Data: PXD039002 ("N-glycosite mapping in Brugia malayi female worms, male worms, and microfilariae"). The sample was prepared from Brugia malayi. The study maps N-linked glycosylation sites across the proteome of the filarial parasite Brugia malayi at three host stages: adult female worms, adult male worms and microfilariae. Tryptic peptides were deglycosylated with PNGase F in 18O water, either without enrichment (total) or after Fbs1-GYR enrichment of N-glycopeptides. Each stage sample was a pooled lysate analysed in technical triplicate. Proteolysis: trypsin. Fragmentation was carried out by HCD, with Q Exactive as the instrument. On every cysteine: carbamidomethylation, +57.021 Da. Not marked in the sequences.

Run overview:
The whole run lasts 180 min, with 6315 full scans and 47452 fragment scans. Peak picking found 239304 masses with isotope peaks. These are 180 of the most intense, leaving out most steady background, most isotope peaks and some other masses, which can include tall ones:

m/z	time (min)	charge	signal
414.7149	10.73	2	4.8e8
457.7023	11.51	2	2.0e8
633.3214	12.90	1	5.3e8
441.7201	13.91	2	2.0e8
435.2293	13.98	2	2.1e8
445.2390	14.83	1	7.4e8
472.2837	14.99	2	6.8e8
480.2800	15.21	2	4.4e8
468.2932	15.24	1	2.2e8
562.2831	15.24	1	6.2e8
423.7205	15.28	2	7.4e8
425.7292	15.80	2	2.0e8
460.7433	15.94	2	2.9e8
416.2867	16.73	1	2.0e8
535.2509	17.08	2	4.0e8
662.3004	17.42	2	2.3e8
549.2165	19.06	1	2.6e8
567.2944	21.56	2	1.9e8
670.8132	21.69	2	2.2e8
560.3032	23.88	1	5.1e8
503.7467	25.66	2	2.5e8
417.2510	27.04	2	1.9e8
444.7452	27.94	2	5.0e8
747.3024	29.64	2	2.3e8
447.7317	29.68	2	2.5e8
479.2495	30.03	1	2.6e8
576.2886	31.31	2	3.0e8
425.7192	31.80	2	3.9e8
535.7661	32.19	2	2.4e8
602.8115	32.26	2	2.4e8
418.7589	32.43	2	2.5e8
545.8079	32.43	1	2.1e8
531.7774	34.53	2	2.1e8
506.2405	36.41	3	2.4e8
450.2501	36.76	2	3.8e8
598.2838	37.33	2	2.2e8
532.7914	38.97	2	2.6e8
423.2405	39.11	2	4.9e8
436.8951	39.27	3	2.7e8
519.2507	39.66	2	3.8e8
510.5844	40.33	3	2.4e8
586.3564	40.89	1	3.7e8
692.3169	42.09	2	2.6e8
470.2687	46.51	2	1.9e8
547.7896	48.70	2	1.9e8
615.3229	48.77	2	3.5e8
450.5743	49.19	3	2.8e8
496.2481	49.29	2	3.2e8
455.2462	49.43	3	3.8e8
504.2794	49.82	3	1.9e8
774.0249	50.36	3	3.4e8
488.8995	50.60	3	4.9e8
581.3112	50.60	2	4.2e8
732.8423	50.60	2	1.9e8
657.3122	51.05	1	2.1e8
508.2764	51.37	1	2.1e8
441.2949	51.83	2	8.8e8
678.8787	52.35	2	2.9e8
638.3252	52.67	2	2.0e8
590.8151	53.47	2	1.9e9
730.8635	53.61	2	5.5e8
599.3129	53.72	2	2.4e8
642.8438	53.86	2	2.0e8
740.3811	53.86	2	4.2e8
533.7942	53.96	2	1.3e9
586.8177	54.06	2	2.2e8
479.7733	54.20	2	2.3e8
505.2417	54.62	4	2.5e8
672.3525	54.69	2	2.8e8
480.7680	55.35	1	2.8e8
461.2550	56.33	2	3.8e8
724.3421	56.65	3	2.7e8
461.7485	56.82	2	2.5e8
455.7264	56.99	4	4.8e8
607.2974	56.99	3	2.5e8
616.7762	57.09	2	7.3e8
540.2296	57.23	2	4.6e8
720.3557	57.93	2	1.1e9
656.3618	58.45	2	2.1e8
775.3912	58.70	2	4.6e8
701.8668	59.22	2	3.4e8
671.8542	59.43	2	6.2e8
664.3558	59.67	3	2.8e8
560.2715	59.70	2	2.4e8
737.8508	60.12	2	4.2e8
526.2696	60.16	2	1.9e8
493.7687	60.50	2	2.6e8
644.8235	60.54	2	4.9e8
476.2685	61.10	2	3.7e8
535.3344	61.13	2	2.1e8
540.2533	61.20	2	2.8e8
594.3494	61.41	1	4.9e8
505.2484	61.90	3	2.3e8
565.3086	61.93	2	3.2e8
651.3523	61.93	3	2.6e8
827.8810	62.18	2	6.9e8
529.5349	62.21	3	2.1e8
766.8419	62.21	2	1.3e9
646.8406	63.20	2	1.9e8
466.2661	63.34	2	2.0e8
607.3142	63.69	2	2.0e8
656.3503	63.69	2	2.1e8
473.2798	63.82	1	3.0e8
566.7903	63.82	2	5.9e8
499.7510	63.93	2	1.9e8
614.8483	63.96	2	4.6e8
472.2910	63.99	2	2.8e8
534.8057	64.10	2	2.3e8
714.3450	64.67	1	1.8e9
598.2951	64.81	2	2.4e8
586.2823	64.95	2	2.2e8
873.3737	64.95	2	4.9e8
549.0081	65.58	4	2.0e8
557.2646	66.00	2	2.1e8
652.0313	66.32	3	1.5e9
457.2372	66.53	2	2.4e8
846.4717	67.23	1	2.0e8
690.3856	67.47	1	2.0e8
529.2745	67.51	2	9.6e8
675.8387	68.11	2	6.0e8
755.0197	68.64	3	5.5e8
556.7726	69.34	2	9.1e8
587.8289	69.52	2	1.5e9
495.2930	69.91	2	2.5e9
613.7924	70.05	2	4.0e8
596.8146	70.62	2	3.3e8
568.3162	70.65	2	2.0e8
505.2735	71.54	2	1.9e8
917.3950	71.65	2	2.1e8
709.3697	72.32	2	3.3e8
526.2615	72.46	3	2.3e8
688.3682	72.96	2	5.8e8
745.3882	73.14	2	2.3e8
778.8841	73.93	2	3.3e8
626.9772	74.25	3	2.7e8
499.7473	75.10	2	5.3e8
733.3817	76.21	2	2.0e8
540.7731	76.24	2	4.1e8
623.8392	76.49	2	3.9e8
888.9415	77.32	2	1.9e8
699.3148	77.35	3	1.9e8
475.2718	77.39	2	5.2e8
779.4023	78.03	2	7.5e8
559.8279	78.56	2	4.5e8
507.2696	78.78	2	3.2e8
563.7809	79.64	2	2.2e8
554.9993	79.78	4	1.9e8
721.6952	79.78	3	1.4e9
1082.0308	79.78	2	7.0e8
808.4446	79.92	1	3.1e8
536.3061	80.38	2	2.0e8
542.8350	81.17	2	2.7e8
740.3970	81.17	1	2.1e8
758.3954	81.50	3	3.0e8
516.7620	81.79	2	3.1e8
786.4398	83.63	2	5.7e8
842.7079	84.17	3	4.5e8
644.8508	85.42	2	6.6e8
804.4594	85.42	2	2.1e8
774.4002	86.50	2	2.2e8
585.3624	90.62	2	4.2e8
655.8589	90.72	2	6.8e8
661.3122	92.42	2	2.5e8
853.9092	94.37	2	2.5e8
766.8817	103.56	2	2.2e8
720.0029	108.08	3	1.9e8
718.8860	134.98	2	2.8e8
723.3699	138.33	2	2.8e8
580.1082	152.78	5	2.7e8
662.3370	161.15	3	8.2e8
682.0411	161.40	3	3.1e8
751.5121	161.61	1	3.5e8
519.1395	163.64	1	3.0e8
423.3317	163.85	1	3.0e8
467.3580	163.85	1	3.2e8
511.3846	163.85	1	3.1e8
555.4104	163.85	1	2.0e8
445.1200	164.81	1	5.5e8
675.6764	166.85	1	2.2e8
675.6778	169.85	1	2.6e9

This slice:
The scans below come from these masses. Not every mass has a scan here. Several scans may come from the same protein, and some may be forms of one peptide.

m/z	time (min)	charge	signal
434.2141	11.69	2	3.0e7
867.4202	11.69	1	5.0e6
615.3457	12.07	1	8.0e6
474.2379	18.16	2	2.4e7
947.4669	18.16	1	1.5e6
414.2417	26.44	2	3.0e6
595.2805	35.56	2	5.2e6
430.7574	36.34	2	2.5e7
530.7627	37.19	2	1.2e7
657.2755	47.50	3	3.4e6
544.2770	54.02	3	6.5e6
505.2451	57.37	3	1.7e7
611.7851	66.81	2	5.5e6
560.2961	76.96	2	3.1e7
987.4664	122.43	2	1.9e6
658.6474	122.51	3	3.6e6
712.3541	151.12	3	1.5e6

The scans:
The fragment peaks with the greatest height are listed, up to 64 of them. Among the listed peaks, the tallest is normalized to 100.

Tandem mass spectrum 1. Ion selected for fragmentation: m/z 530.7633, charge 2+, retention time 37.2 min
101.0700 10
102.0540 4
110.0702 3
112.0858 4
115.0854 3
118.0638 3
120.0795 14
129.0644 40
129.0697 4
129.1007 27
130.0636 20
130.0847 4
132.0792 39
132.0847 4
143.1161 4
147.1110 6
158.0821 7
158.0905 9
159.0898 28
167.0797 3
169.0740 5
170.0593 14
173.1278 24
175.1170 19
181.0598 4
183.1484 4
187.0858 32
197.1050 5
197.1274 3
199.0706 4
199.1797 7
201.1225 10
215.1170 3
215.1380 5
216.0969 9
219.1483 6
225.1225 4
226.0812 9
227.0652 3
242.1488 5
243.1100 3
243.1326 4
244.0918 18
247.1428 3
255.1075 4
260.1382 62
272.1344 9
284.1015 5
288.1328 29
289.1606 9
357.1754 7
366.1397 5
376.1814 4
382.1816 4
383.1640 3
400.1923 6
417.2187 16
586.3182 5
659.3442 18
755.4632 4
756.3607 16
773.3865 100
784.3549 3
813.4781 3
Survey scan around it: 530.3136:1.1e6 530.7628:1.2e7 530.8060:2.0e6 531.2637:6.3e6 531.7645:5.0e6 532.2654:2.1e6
Sequence: TWNELQNR (prob. 99%)
Source protein: Carboxypeptidase (bma-ctsa-1.1, A0A0J9XPA0)
Labelled peaks: imm(Q) = 101.0700; imm(E) = 102.0540; imm(R-NH3) = 112.0858; y1-NH3 = 158.0905; imm(W) = 159.0898; y1 = 175.1170; internal EL-CO = 215.1380; internal NE-CO = 216.0969; internal EL-H2O = 225.1225; internal NE-H2O = 226.0812; internal LQ = 242.1488; internal QN = 243.1100; internal EL = 243.1326; internal NE = 244.0918; a2 = 260.1382; y2-NH3 = 272.1344; b2 = 288.1328; y2 = 289.1606; internal NEL = 357.1754; y3-NH3 = 400.1923; y3 = 417.2187; y5 = 659.3442; y6-NH3 = 756.3607; y6 = 773.3865

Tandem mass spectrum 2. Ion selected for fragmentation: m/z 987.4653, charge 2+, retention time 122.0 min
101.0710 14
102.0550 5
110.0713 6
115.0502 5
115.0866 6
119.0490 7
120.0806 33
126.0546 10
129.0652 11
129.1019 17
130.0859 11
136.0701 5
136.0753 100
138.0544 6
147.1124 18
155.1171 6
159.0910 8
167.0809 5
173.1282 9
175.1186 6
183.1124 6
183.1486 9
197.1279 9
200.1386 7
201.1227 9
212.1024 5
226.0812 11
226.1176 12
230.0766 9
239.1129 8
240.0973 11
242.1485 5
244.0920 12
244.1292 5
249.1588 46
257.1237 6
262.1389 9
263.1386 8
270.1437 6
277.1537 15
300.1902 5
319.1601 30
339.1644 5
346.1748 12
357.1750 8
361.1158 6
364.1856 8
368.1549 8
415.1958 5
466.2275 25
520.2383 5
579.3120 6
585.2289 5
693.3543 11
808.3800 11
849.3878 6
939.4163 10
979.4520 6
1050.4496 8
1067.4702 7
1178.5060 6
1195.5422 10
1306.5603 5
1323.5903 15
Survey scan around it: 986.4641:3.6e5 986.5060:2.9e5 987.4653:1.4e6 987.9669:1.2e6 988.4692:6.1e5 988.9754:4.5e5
Sequence: YLSSSIQQQMDNLFGDK (prob. 99%)
Source protein: Bm3738 (Bm1_42885, A0A0H5S9V5)
Labelled peaks: imm(Q) = 101.0710; imm(F) = 120.0806; y1-H2O = 129.1019; y1-NH3 = 130.0859; imm(Y) = 136.0753; y1 = 147.1124; internal LS-CO = 173.1282; internal LS-H2O = 183.1124; internal LS = 201.1227; internal DN = 230.0766; internal IQ = 242.1485; y2-H2O = 244.1292; a2 = 249.1588; internal QQ = 257.1237; y2 = 262.1389; b2 = 277.1537; y3 = 319.1601; b3-H2O = 346.1748; internal MDN = 361.1158; b3 = 364.1856; y4 = 466.2275; b5-H2O = 520.2383; y5 = 579.3120; y6 = 693.3543; y7 = 808.3800; y15²⁺ = 849.3878; y8 = 939.4163; y9-NH3 = 1050.4496; y9 = 1067.4702; y10-NH3 = 1178.5060; y10 = 1195.5422; y11-NH3 = 1306.5603; y11 = 1323.5903

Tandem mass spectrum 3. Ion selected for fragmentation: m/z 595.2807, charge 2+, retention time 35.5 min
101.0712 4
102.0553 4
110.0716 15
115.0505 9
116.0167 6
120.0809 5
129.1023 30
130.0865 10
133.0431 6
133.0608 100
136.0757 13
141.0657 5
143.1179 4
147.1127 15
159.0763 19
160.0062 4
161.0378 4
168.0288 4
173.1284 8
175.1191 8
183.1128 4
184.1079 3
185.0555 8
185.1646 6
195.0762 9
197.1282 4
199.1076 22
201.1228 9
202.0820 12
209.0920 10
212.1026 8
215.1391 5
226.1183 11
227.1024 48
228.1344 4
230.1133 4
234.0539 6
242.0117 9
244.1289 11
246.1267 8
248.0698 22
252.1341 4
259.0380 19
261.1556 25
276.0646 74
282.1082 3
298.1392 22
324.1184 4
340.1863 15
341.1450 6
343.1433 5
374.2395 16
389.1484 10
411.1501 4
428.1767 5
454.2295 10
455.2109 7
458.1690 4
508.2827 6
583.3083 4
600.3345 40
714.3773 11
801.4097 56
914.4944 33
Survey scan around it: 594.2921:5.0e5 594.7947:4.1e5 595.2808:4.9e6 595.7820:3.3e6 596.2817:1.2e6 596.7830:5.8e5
Sequence: DCISNPELNK (prob. 99%)
Source protein: Carboxypeptidase (bma-ctsa-1.1, A0A0J9XPA0)
Labelled peaks: imm(E) = 102.0553; y1-H2O = 129.1023; y1-NH3 = 130.0865; imm(C(cam)) = 133.0431; y1 = 147.1127; y2-NH3 = 244.1289; a2 = 248.0698; y2 = 261.1556; b2 = 276.0646; internal PEL = 340.1863; internal NPE = 341.1450; y3 = 374.2395; b3 = 389.1484; internal SNPE = 428.1767; internal NPEL = 454.2295; b4-H2O = 458.1690; y5-NH3 = 583.3083; y5 = 600.3345; y6 = 714.3773; y7 = 801.4097; y8 = 914.4944

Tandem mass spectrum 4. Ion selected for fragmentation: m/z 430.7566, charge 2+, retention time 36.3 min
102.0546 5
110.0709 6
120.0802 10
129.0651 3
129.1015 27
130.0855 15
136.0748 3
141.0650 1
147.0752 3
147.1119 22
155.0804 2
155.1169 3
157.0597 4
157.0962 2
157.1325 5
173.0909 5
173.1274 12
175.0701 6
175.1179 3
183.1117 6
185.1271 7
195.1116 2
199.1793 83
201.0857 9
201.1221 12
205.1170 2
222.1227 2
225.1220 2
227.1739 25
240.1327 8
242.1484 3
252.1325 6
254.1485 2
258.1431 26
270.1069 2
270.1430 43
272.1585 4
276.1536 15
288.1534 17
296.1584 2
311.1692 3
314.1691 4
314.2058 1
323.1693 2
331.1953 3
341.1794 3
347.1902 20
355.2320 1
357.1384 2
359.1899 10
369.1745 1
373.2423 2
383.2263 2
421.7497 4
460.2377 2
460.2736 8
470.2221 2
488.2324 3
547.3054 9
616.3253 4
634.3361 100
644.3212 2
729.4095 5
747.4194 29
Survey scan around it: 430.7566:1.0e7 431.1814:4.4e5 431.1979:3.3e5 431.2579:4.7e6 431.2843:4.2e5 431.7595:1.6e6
Sequence: ILSSLAEK (prob. 99%)
Source protein: Bm3738 (Bm1_42885, A0A0H5S9V5)
Labelled peaks: imm(E) = 102.0546; y1-H2O = 129.1015; y1-NH3 = 130.0855; internal SS-CO = 147.0752; y1 = 147.1119; internal SS-H2O = 157.0597; internal LA-CO = 157.1325; internal AE-CO = 173.0909; internal LS-CO = 173.1274; internal SS = 175.0701; internal LS-H2O = 183.1117; internal LA = 185.1271; a2 = 199.1793; internal AE = 201.0857; internal LS = 201.1221; b2 = 227.1739; internal SLA-H2O = 254.1485; y2-H2O = 258.1431; internal LSS-H2O = 270.1430; internal SLA = 272.1585; y2 = 276.1536; internal LSS = 288.1534; internal LAE-H2O = 296.1584; internal LAE = 314.1691; b3 = 314.2058; y3 = 347.1902; internal SSLA = 359.1899; b4-H2O = 383.2263; parent-H2O²⁺ = 421.7497; y4 = 460.2736; y5 = 547.3054; y6-H2O = 616.3253; y6 = 634.3361; y7-H2O = 729.4095; y7 = 747.4194

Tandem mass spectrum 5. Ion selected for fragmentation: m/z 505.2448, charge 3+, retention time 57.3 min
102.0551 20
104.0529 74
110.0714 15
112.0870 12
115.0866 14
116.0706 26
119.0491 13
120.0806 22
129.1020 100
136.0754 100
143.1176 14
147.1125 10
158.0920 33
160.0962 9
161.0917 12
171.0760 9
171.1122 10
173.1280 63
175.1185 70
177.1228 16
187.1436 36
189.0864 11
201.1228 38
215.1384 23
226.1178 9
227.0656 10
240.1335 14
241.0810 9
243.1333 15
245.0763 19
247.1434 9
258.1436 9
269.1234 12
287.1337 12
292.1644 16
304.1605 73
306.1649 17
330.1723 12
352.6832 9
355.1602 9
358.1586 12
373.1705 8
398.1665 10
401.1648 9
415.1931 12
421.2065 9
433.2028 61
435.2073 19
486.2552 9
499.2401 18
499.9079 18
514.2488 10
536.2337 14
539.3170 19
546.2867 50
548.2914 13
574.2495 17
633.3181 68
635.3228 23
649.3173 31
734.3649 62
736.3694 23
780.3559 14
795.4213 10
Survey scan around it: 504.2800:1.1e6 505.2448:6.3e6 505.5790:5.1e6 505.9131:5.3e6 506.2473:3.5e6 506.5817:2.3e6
Sequence: YKEDLMTSLEER (prob. 98%)
Source protein: Bm3738 (Bm1_42885, A0A0H5S9V5)
Labelled peaks: imm(E) = 102.0551; imm(M) = 104.0529; imm(R-NH3) = 112.0870; imm(Y) = 136.0754; y1-NH3 = 158.0920; internal TS-CO = 161.0917; internal TS-H2O = 171.0760; internal SL-CO = 173.1280; y1 = 175.1185; internal TS = 189.0864; internal SL = 201.1228; internal LE-CO = 215.1384; internal ED-H2O = 227.0656; internal KE-H2O = 240.1335; internal LE = 243.1333; internal ED = 245.0763; internal KE = 258.1436; y2-NH3 = 287.1337; b2 = 292.1644; y2 = 304.1605; internal KED-H2O = 355.1602; internal EDL = 358.1586; internal KED = 373.1705; y3-H2O = 415.1931; b3 = 421.2065; y3 = 433.2028; internal KEDL = 486.2552; parent-H2O³⁺ = 499.2401; b4 = 536.2337; y4 = 546.2867; y5 = 633.3181; b5 = 649.3173; y6 = 734.3649; b6 = 780.3559

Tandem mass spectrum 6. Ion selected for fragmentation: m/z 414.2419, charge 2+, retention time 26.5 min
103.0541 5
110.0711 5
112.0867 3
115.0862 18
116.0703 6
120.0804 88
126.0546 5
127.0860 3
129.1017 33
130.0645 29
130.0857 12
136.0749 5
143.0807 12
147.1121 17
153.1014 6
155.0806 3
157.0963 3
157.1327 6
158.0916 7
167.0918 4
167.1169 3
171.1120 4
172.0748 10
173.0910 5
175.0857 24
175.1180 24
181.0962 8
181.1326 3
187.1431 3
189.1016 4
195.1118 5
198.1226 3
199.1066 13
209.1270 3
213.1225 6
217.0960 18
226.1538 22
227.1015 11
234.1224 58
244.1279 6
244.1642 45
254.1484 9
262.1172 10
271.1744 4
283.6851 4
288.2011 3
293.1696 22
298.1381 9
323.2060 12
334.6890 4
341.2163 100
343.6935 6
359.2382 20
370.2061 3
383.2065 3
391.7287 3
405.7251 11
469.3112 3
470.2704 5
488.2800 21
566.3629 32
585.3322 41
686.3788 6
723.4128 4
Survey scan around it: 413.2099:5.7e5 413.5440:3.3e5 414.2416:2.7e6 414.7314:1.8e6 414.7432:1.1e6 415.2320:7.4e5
Sequence: NFPKPPK (prob. 98%)
Source protein: Bm3738 (Bm1_42885, A0A0H5S9V5)
Labelled peaks: imm(F) = 120.0804; y1-H2O = 129.1017; y1-NH3 = 130.0857; y1 = 147.1121; internal PP-CO = 167.1169; internal PP = 195.1118; y2-H2O = 226.1538; a2 = 234.1224; y2 = 244.1642; b2 = 262.1172; y5²⁺ = 283.6851; y3-H2O = 323.2060; y3 = 341.2163; parent-NH3²⁺ = 405.7251; y4 = 469.3112; internal FPKP = 470.2704; y5 = 566.3629

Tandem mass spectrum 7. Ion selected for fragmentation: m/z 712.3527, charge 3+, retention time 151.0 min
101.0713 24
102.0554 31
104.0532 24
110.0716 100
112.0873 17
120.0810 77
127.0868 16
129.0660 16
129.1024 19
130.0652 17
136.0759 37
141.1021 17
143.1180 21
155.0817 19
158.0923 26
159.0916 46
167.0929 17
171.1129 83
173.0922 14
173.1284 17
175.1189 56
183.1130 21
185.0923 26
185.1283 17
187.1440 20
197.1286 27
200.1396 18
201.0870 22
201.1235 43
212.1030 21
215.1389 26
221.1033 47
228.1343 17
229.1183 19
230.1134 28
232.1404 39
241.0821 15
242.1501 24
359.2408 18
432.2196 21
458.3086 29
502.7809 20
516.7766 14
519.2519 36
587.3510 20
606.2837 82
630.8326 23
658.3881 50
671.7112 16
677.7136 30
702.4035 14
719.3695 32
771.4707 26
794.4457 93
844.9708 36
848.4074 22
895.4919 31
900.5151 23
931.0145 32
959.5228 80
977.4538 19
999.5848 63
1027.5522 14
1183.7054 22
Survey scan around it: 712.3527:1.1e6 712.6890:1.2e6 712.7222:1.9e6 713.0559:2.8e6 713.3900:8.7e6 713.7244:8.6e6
Sequence: VTLWNLTQAMEEISSAEGR (prob. 99%)
Source protein: Glutamate-rich WD repeat-containing protein 1 (Bm13693, A0A1I9G134)
Labelled peaks: imm(Q) = 101.0713; imm(E) = 102.0554; imm(M) = 104.0532; imm(R-NH3) = 112.0873; y1-NH3 = 158.0923; imm(W) = 159.0916; a2 = 173.1284; y1 = 175.1189; b2-H2O = 183.1130; b2 = 201.1235; y2 = 232.1404; y4 = 432.2196; y5 = 519.2519; y6 = 606.2837; y7 = 719.3695; y8 = 848.4074; y9 = 977.4538; b9 = 1027.5522

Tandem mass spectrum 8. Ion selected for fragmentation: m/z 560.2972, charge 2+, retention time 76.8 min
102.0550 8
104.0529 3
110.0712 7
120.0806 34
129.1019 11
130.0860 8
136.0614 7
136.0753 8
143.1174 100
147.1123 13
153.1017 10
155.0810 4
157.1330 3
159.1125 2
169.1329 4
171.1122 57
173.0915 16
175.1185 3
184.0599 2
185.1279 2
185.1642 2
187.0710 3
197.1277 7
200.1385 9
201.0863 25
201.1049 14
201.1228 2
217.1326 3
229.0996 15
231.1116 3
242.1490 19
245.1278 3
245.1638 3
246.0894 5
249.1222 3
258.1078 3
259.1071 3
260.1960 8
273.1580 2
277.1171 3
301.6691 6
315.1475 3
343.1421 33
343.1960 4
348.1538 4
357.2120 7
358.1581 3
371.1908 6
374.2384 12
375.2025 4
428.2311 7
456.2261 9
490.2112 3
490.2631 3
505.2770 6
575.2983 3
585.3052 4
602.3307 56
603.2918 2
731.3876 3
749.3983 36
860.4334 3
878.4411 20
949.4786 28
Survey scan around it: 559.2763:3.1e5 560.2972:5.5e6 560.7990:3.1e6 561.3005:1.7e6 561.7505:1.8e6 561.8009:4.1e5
Sequence: GLAEFPMNLK (prob. 99%)
Source protein: Carboxypeptidase (bma-ctsa-1.1, A0A0J9XPA0)
Labelled peaks: imm(E) = 102.0550; imm(M) = 104.0529; imm(F) = 120.0806; y1-H2O = 129.1019; y1-NH3 = 130.0860; a2 = 143.1174; y1 = 147.1123; b2-H2O = 153.1017; internal LA-CO = 157.1330; b2 = 171.1122; internal AE-CO = 173.0915; internal LA = 185.1279; internal AE = 201.0863; internal PM-CO = 201.1049; internal FP-CO = 217.1326; internal PM = 229.0996; b3 = 242.1490; internal FP = 245.1278; internal MN = 246.0894; internal EF-CO = 249.1222; internal EF-H2O = 259.1071; y2 = 260.1960; internal EF = 277.1171; y5²⁺ = 301.6691; internal PMN = 343.1421; a4 = 343.1960; internal AEF = 348.1538; y3-NH3 = 357.2120; b4 = 371.1908; y3 = 374.2384; y6²⁺ = 375.2025; internal PMNL = 456.2261; internal FPMN = 490.2112; y4 = 505.2770; y5-NH3 = 585.3052; y5 = 602.3307; y6 = 749.3983; y7-H2O = 860.4334; y7 = 878.4411; y8 = 949.4786

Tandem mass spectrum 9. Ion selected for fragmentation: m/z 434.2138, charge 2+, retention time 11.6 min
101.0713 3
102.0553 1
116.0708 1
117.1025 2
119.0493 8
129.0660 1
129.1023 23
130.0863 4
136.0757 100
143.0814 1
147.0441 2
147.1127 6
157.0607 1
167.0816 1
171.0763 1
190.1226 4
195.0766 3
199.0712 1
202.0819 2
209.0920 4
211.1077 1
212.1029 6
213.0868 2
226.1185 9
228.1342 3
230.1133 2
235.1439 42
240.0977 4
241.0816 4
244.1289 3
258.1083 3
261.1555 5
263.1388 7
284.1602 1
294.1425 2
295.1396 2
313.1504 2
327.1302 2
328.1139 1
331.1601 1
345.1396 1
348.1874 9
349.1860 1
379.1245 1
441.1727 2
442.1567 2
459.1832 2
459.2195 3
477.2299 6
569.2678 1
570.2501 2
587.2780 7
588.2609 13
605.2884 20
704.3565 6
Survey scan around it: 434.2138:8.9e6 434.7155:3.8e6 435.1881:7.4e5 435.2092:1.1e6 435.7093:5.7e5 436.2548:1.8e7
Sequence: YVQESNK (prob. 99%)
Source protein: Bm3738 (Bm1_42885, A0A0H5S9V5)
Labelled peaks: imm(Q) = 101.0713; imm(E) = 102.0553; y1-H2O = 129.1023; y1-NH3 = 130.0863; imm(Y) = 136.0757; y1 = 147.1127; internal SN = 202.0819; internal VQ = 228.1342; y4-H2O²⁺ = 230.1133; a2 = 235.1439; internal QE-H2O = 240.0977; y2-NH3 = 244.1289; internal QE = 258.1083; y2 = 261.1555; b2 = 263.1388; y5-H2O²⁺ = 294.1425; internal QES-H2O = 327.1302; y3-NH3 = 331.1601; internal QES = 345.1396; y3 = 348.1874; internal QESN = 459.1832; y4-H2O = 459.2195; y4 = 477.2299; y5-H2O = 587.2780; y5-NH3 = 588.2609; y5 = 605.2884; y6 = 704.3565

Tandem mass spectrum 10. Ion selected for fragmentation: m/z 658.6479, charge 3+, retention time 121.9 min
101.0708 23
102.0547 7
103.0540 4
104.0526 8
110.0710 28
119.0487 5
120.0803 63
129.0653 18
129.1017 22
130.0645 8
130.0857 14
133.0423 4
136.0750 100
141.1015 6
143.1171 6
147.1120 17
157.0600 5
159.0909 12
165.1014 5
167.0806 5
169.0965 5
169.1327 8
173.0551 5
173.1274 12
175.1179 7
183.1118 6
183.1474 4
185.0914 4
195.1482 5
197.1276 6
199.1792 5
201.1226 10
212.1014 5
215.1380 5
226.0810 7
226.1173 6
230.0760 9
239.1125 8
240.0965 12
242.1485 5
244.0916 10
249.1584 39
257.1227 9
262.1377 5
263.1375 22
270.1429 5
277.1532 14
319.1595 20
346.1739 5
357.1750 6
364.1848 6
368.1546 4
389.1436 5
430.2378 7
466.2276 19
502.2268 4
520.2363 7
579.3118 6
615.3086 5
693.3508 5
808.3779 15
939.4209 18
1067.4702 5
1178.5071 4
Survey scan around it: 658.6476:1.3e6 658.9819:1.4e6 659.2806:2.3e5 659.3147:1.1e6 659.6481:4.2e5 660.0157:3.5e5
Same neutral mass as scan 2, at another charge and at about the same time. The peaks in common include scan 2's y2, y3, y4, y5, y6, y7, y8 and y9.
Sequence: YLSSSIQQQMDNLFGDK (prob. 99%)
Source protein: Bm3738 (Bm1_42885, A0A0H5S9V5)
Labelled peaks: imm(Q) = 101.0708; imm(M) = 104.0526; imm(F) = 120.0803; y1-H2O = 129.1017; y1-NH3 = 130.0857; imm(Y) = 136.0750; y1 = 147.1120; internal GD = 173.0551; internal LS-CO = 173.1274; internal LS-H2O = 183.1118; internal LS = 201.1226; internal DN = 230.0760; internal IQ = 242.1485; a2 = 249.1584; internal QQ = 257.1227; y2 = 262.1377; b2 = 277.1532; y3 = 319.1595; b3-H2O = 346.1739; b3 = 364.1848; y4 = 466.2276; b5-H2O = 520.2363; y5 = 579.3118; y6 = 693.3508; y7 = 808.3779; y8 = 939.4209; y9 = 1067.4702; y10-NH3 = 1178.5071

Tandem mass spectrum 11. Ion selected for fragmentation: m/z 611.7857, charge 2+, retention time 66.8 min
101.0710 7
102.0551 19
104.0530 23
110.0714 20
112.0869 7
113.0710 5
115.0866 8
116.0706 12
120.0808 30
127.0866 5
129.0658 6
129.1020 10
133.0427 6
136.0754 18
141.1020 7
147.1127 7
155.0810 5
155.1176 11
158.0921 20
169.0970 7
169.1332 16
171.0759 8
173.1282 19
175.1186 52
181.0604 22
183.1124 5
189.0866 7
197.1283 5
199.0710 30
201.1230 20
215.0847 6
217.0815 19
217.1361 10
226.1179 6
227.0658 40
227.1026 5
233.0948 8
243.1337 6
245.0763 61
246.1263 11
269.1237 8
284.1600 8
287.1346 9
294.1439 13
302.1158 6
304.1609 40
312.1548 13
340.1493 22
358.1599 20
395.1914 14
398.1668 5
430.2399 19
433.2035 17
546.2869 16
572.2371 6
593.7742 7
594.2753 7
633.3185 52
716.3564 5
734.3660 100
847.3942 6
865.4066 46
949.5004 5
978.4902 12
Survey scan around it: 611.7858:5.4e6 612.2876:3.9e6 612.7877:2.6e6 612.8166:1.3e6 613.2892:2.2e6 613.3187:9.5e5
Against scan 5, this peptide measures about 291.16 Da lighter. Recurring here: scan 5's y1, y2, y3, y4, y5 and y6. Moved by the same mass: scan 5's b4 to 245.0763 (b2 here), b5 to 358.1599 (b3 here).
Sequence: EDLMTSLEER (prob. 99%)
Source protein: Bm3738 (Bm1_42885, A0A0H5S9V5)
Labelled peaks: a1 = 102.0551; imm(M) = 104.0530; imm(R-NH3) = 112.0869; y1-NH3 = 158.0921; internal TS-H2O = 171.0759; internal SL-CO = 173.1282; y1 = 175.1186; internal SL-H2O = 183.1124; internal TS = 189.0866; internal SL = 201.1230; internal MT-H2O = 215.0847; a2 = 217.0815; b2-H2O = 227.0658; internal MT = 233.0948; internal LE = 243.1337; b2 = 245.0763; y2-NH3 = 287.1346; y2 = 304.1609; b3-H2O = 340.1493; b3 = 358.1599; y3 = 433.2035; y4 = 546.2869; b5-H2O = 572.2371; y5 = 633.3185; y6-H2O = 716.3564; y6 = 734.3660; y7-H2O = 847.3942; y7 = 865.4066; y8 = 978.4902

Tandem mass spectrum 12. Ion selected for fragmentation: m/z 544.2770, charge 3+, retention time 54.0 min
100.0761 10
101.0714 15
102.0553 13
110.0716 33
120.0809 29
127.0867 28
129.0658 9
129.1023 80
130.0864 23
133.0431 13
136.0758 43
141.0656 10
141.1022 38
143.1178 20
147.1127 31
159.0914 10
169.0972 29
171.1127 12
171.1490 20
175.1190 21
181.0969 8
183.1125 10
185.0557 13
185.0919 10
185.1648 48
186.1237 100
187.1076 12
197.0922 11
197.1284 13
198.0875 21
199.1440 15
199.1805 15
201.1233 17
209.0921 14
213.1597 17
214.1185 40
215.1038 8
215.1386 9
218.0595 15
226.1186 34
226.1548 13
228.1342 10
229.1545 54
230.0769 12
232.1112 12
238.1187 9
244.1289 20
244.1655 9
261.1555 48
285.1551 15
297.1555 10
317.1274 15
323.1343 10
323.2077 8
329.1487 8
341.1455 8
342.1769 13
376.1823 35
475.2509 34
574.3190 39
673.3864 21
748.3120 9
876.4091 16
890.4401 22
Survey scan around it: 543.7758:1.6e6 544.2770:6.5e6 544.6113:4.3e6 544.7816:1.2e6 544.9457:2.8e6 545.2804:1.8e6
Sequence: NVAGIGGTAGCVVVDNK (prob. 99%)
Source protein: Bm3738 (Bm1_42885, A0A0H5S9V5)
Labelled peaks: y1-H2O = 129.1023; y1-NH3 = 130.0864; imm(C(cam)) = 133.0431; y1 = 147.1127; a2 = 186.1237; b2-NH3 = 197.0922; b2 = 214.1185; internal VAG = 228.1342; y2-NH3 = 244.1289; y2 = 261.1555; b3 = 285.1551; internal GCV = 317.1274; b4 = 342.1769; y3 = 376.1823; y4 = 475.2509; y5 = 574.3190; y6 = 673.3864; y8 = 890.4401

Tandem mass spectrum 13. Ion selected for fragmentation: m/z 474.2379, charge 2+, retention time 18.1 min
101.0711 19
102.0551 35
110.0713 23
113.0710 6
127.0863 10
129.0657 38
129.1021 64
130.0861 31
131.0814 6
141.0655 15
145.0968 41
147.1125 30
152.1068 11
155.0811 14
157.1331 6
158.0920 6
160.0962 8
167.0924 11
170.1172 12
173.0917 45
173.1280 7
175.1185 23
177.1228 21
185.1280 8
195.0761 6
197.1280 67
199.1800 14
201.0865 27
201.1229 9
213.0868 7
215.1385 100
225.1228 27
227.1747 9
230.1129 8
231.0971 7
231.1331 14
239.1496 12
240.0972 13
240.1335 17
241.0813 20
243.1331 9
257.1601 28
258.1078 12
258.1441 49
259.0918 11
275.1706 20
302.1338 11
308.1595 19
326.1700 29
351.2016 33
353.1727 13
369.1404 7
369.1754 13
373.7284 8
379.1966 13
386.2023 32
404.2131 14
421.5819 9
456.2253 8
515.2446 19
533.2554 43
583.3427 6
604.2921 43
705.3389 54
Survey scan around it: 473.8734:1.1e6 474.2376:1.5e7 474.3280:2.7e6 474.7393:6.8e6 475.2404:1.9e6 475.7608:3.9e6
Sequence: ELTAEEQK (prob. 99%)
Source protein: Bm3738 (Bm1_42885, A0A0H5S9V5)
Labelled peaks: imm(Q) = 101.0711; a1 = 102.0551; y1-H2O = 129.1021; y1-NH3 = 130.0861; internal TA-CO = 145.0968; y1 = 147.1125; internal TA-H2O = 155.0811; internal TA = 173.0917; internal AE = 201.0865; a2 = 215.1385; b2-H2O = 225.1228; internal EQ-CO = 230.1129; internal EE-CO = 231.0971; internal EQ-H2O = 240.0972; internal EE-H2O = 241.0813; b2 = 243.1331; y2-H2O = 257.1601; internal EQ = 258.1078; y2-NH3 = 258.1441; internal EE = 259.0918; y2 = 275.1706; internal TAE = 302.1338; b3-H2O = 326.1700; y6²⁺ = 353.1727; y3-H2O = 386.2023; y3 = 404.2131; y4-H2O = 515.2446; y4 = 533.2554; y5 = 604.2921; y6 = 705.3389

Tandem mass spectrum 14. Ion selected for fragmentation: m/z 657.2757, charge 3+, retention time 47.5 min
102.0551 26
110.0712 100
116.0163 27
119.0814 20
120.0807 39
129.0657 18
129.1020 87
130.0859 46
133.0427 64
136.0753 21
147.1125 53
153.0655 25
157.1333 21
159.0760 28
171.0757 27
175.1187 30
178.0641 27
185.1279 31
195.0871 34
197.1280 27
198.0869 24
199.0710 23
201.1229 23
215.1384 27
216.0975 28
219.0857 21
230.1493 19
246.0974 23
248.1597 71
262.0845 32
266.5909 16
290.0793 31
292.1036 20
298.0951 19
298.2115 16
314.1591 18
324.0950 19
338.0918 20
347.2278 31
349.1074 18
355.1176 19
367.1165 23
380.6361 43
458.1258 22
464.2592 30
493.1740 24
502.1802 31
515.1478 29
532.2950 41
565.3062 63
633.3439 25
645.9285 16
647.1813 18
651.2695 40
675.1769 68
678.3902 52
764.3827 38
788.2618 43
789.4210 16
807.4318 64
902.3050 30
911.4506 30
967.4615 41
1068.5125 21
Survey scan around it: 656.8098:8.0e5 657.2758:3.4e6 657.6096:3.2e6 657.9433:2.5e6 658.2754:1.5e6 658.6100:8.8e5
Sequence: CCHGCINTCELTN[+0.9840]VTK selected as M+2 (prob. 90%)
Source protein: Carboxypeptidase (bma-ctsa-1.1, A0A0J9XPA0)
Labelled peaks: imm(E) = 102.0551; imm(H) = 110.0712; y1-H2O = 129.1020; y1-NH3 = 130.0859; a1 = 133.0427; y1 = 147.1125; y2-H2O = 230.1493; y2 = 248.1597; b5²⁺ = 338.0918; y3 = 347.2278; internal CHG = 355.1176; b3 = 458.1258; b8-H2O²⁺ = 493.1740; b8²⁺ = 502.1802; b4 = 515.1478; a5 = 647.1813; b5 = 675.1769; b6 = 788.2618; b7 = 902.3050

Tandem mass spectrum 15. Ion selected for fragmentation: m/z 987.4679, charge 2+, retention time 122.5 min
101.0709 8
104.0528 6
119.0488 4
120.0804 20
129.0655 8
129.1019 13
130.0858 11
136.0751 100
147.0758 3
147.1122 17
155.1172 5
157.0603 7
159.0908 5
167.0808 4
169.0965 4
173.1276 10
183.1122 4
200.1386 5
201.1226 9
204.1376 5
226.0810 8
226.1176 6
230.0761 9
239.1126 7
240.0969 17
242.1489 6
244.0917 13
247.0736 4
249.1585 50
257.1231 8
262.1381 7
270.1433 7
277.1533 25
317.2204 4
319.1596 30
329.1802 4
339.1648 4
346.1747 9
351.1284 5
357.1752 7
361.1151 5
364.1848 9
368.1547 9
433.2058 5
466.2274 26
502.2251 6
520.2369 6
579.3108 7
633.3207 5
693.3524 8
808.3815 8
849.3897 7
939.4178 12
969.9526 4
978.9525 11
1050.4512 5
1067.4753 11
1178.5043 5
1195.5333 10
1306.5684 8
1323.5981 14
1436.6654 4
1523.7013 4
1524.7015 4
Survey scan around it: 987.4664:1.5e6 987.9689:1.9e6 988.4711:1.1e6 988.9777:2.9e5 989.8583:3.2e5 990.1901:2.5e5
Same neutral mass as scan 10, at another charge. The peaks in common include scan 10's y2, y3, y4, y5, y6, y7, y8 and y9.
Sequence: YLSSSIQQQMDNLFGDK (prob. 99%)
Source protein: Bm3738 (Bm1_42885, A0A0H5S9V5)
Labelled peaks: imm(Q) = 101.0709; imm(M) = 104.0528; imm(F) = 120.0804; y1-H2O = 129.1019; y1-NH3 = 130.0858; imm(Y) = 136.0751; y1 = 147.1122; internal LS-CO = 173.1276; internal LS-H2O = 183.1122; internal LS = 201.1226; internal DN = 230.0761; internal IQ = 242.1489; internal MD = 247.0736; a2 = 249.1585; internal QQ = 257.1231; y2 = 262.1381; b2 = 277.1533; y3 = 319.1596; internal SIQ = 329.1802; b3-H2O = 346.1747; internal MDN = 361.1151; b3 = 364.1848; b4-H2O = 433.2058; y4 = 466.2274; b5-H2O = 520.2369; y5 = 579.3108; b6-H2O = 633.3207; y6 = 693.3524; y7 = 808.3815; y15²⁺ = 849.3897; y8 = 939.4178; parent-NH3²⁺ = 978.9525; y9-NH3 = 1050.4512; y9 = 1067.4753; y10-NH3 = 1178.5043; y10 = 1195.5333; y11-NH3 = 1306.5684; y11 = 1323.5981; y12 = 1436.6654; y13 = 1523.7013; y13 M+1 = 1524.7015

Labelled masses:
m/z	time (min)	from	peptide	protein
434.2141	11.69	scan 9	YVQESNK	Bm3738 (A0A0H5S9V5)
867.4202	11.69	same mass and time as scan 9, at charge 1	YVQESNK	Bm3738 (A0A0H5S9V5)
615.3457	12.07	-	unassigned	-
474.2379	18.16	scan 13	ELTAEEQK	Bm3738 (A0A0H5S9V5)
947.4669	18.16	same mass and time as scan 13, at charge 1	ELTAEEQK	Bm3738 (A0A0H5S9V5)
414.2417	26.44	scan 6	NFPKPPK	Bm3738 (A0A0H5S9V5)
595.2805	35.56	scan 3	DCISNPELNK	bma-ctsa-1.1
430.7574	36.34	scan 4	ILSSLAEK	Bm3738 (A0A0H5S9V5)
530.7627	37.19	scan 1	TWNELQNR	bma-ctsa-1.1
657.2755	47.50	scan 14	CCHGCINTCELTN[+0.9840]VTK selected as M+2	bma-ctsa-1.1
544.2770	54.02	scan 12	NVAGIGGTAGCVVVDNK	Bm3738 (A0A0H5S9V5)
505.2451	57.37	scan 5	YKEDLMTSLEER	Bm3738 (A0A0H5S9V5)
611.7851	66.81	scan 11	EDLMTSLEER	Bm3738 (A0A0H5S9V5)
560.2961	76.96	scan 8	GLAEFPMNLK	bma-ctsa-1.1
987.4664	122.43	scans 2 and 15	YLSSSIQQQMDNLFGDK	Bm3738 (A0A0H5S9V5)
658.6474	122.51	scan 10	YLSSSIQQQMDNLFGDK	Bm3738 (A0A0H5S9V5)
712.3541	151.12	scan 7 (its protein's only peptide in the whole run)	VTLWNLTQAMEEISSAEGR	Glutamate-rich WD repeat-containing protein 1 (A0A1I9G134) (rests on one peptide)

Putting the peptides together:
- Scans 1, 3, 8 and 14: 4 peptides of Carboxypeptidase (bma-ctsa-1.1, A0A0J9XPA0). These scans cover residues 179-188, 220-243 and 279-288 of its 468 residues.
- Scans 2, 4, 5, 6, 9, 10, 11, 12, 13 and 15: 8 peptides of Bm3738 (Bm1_42885, A0A0H5S9V5). These scans cover residues 31-47, 57-64, 69-87, 103-117 and 173-189 of its 233 residues.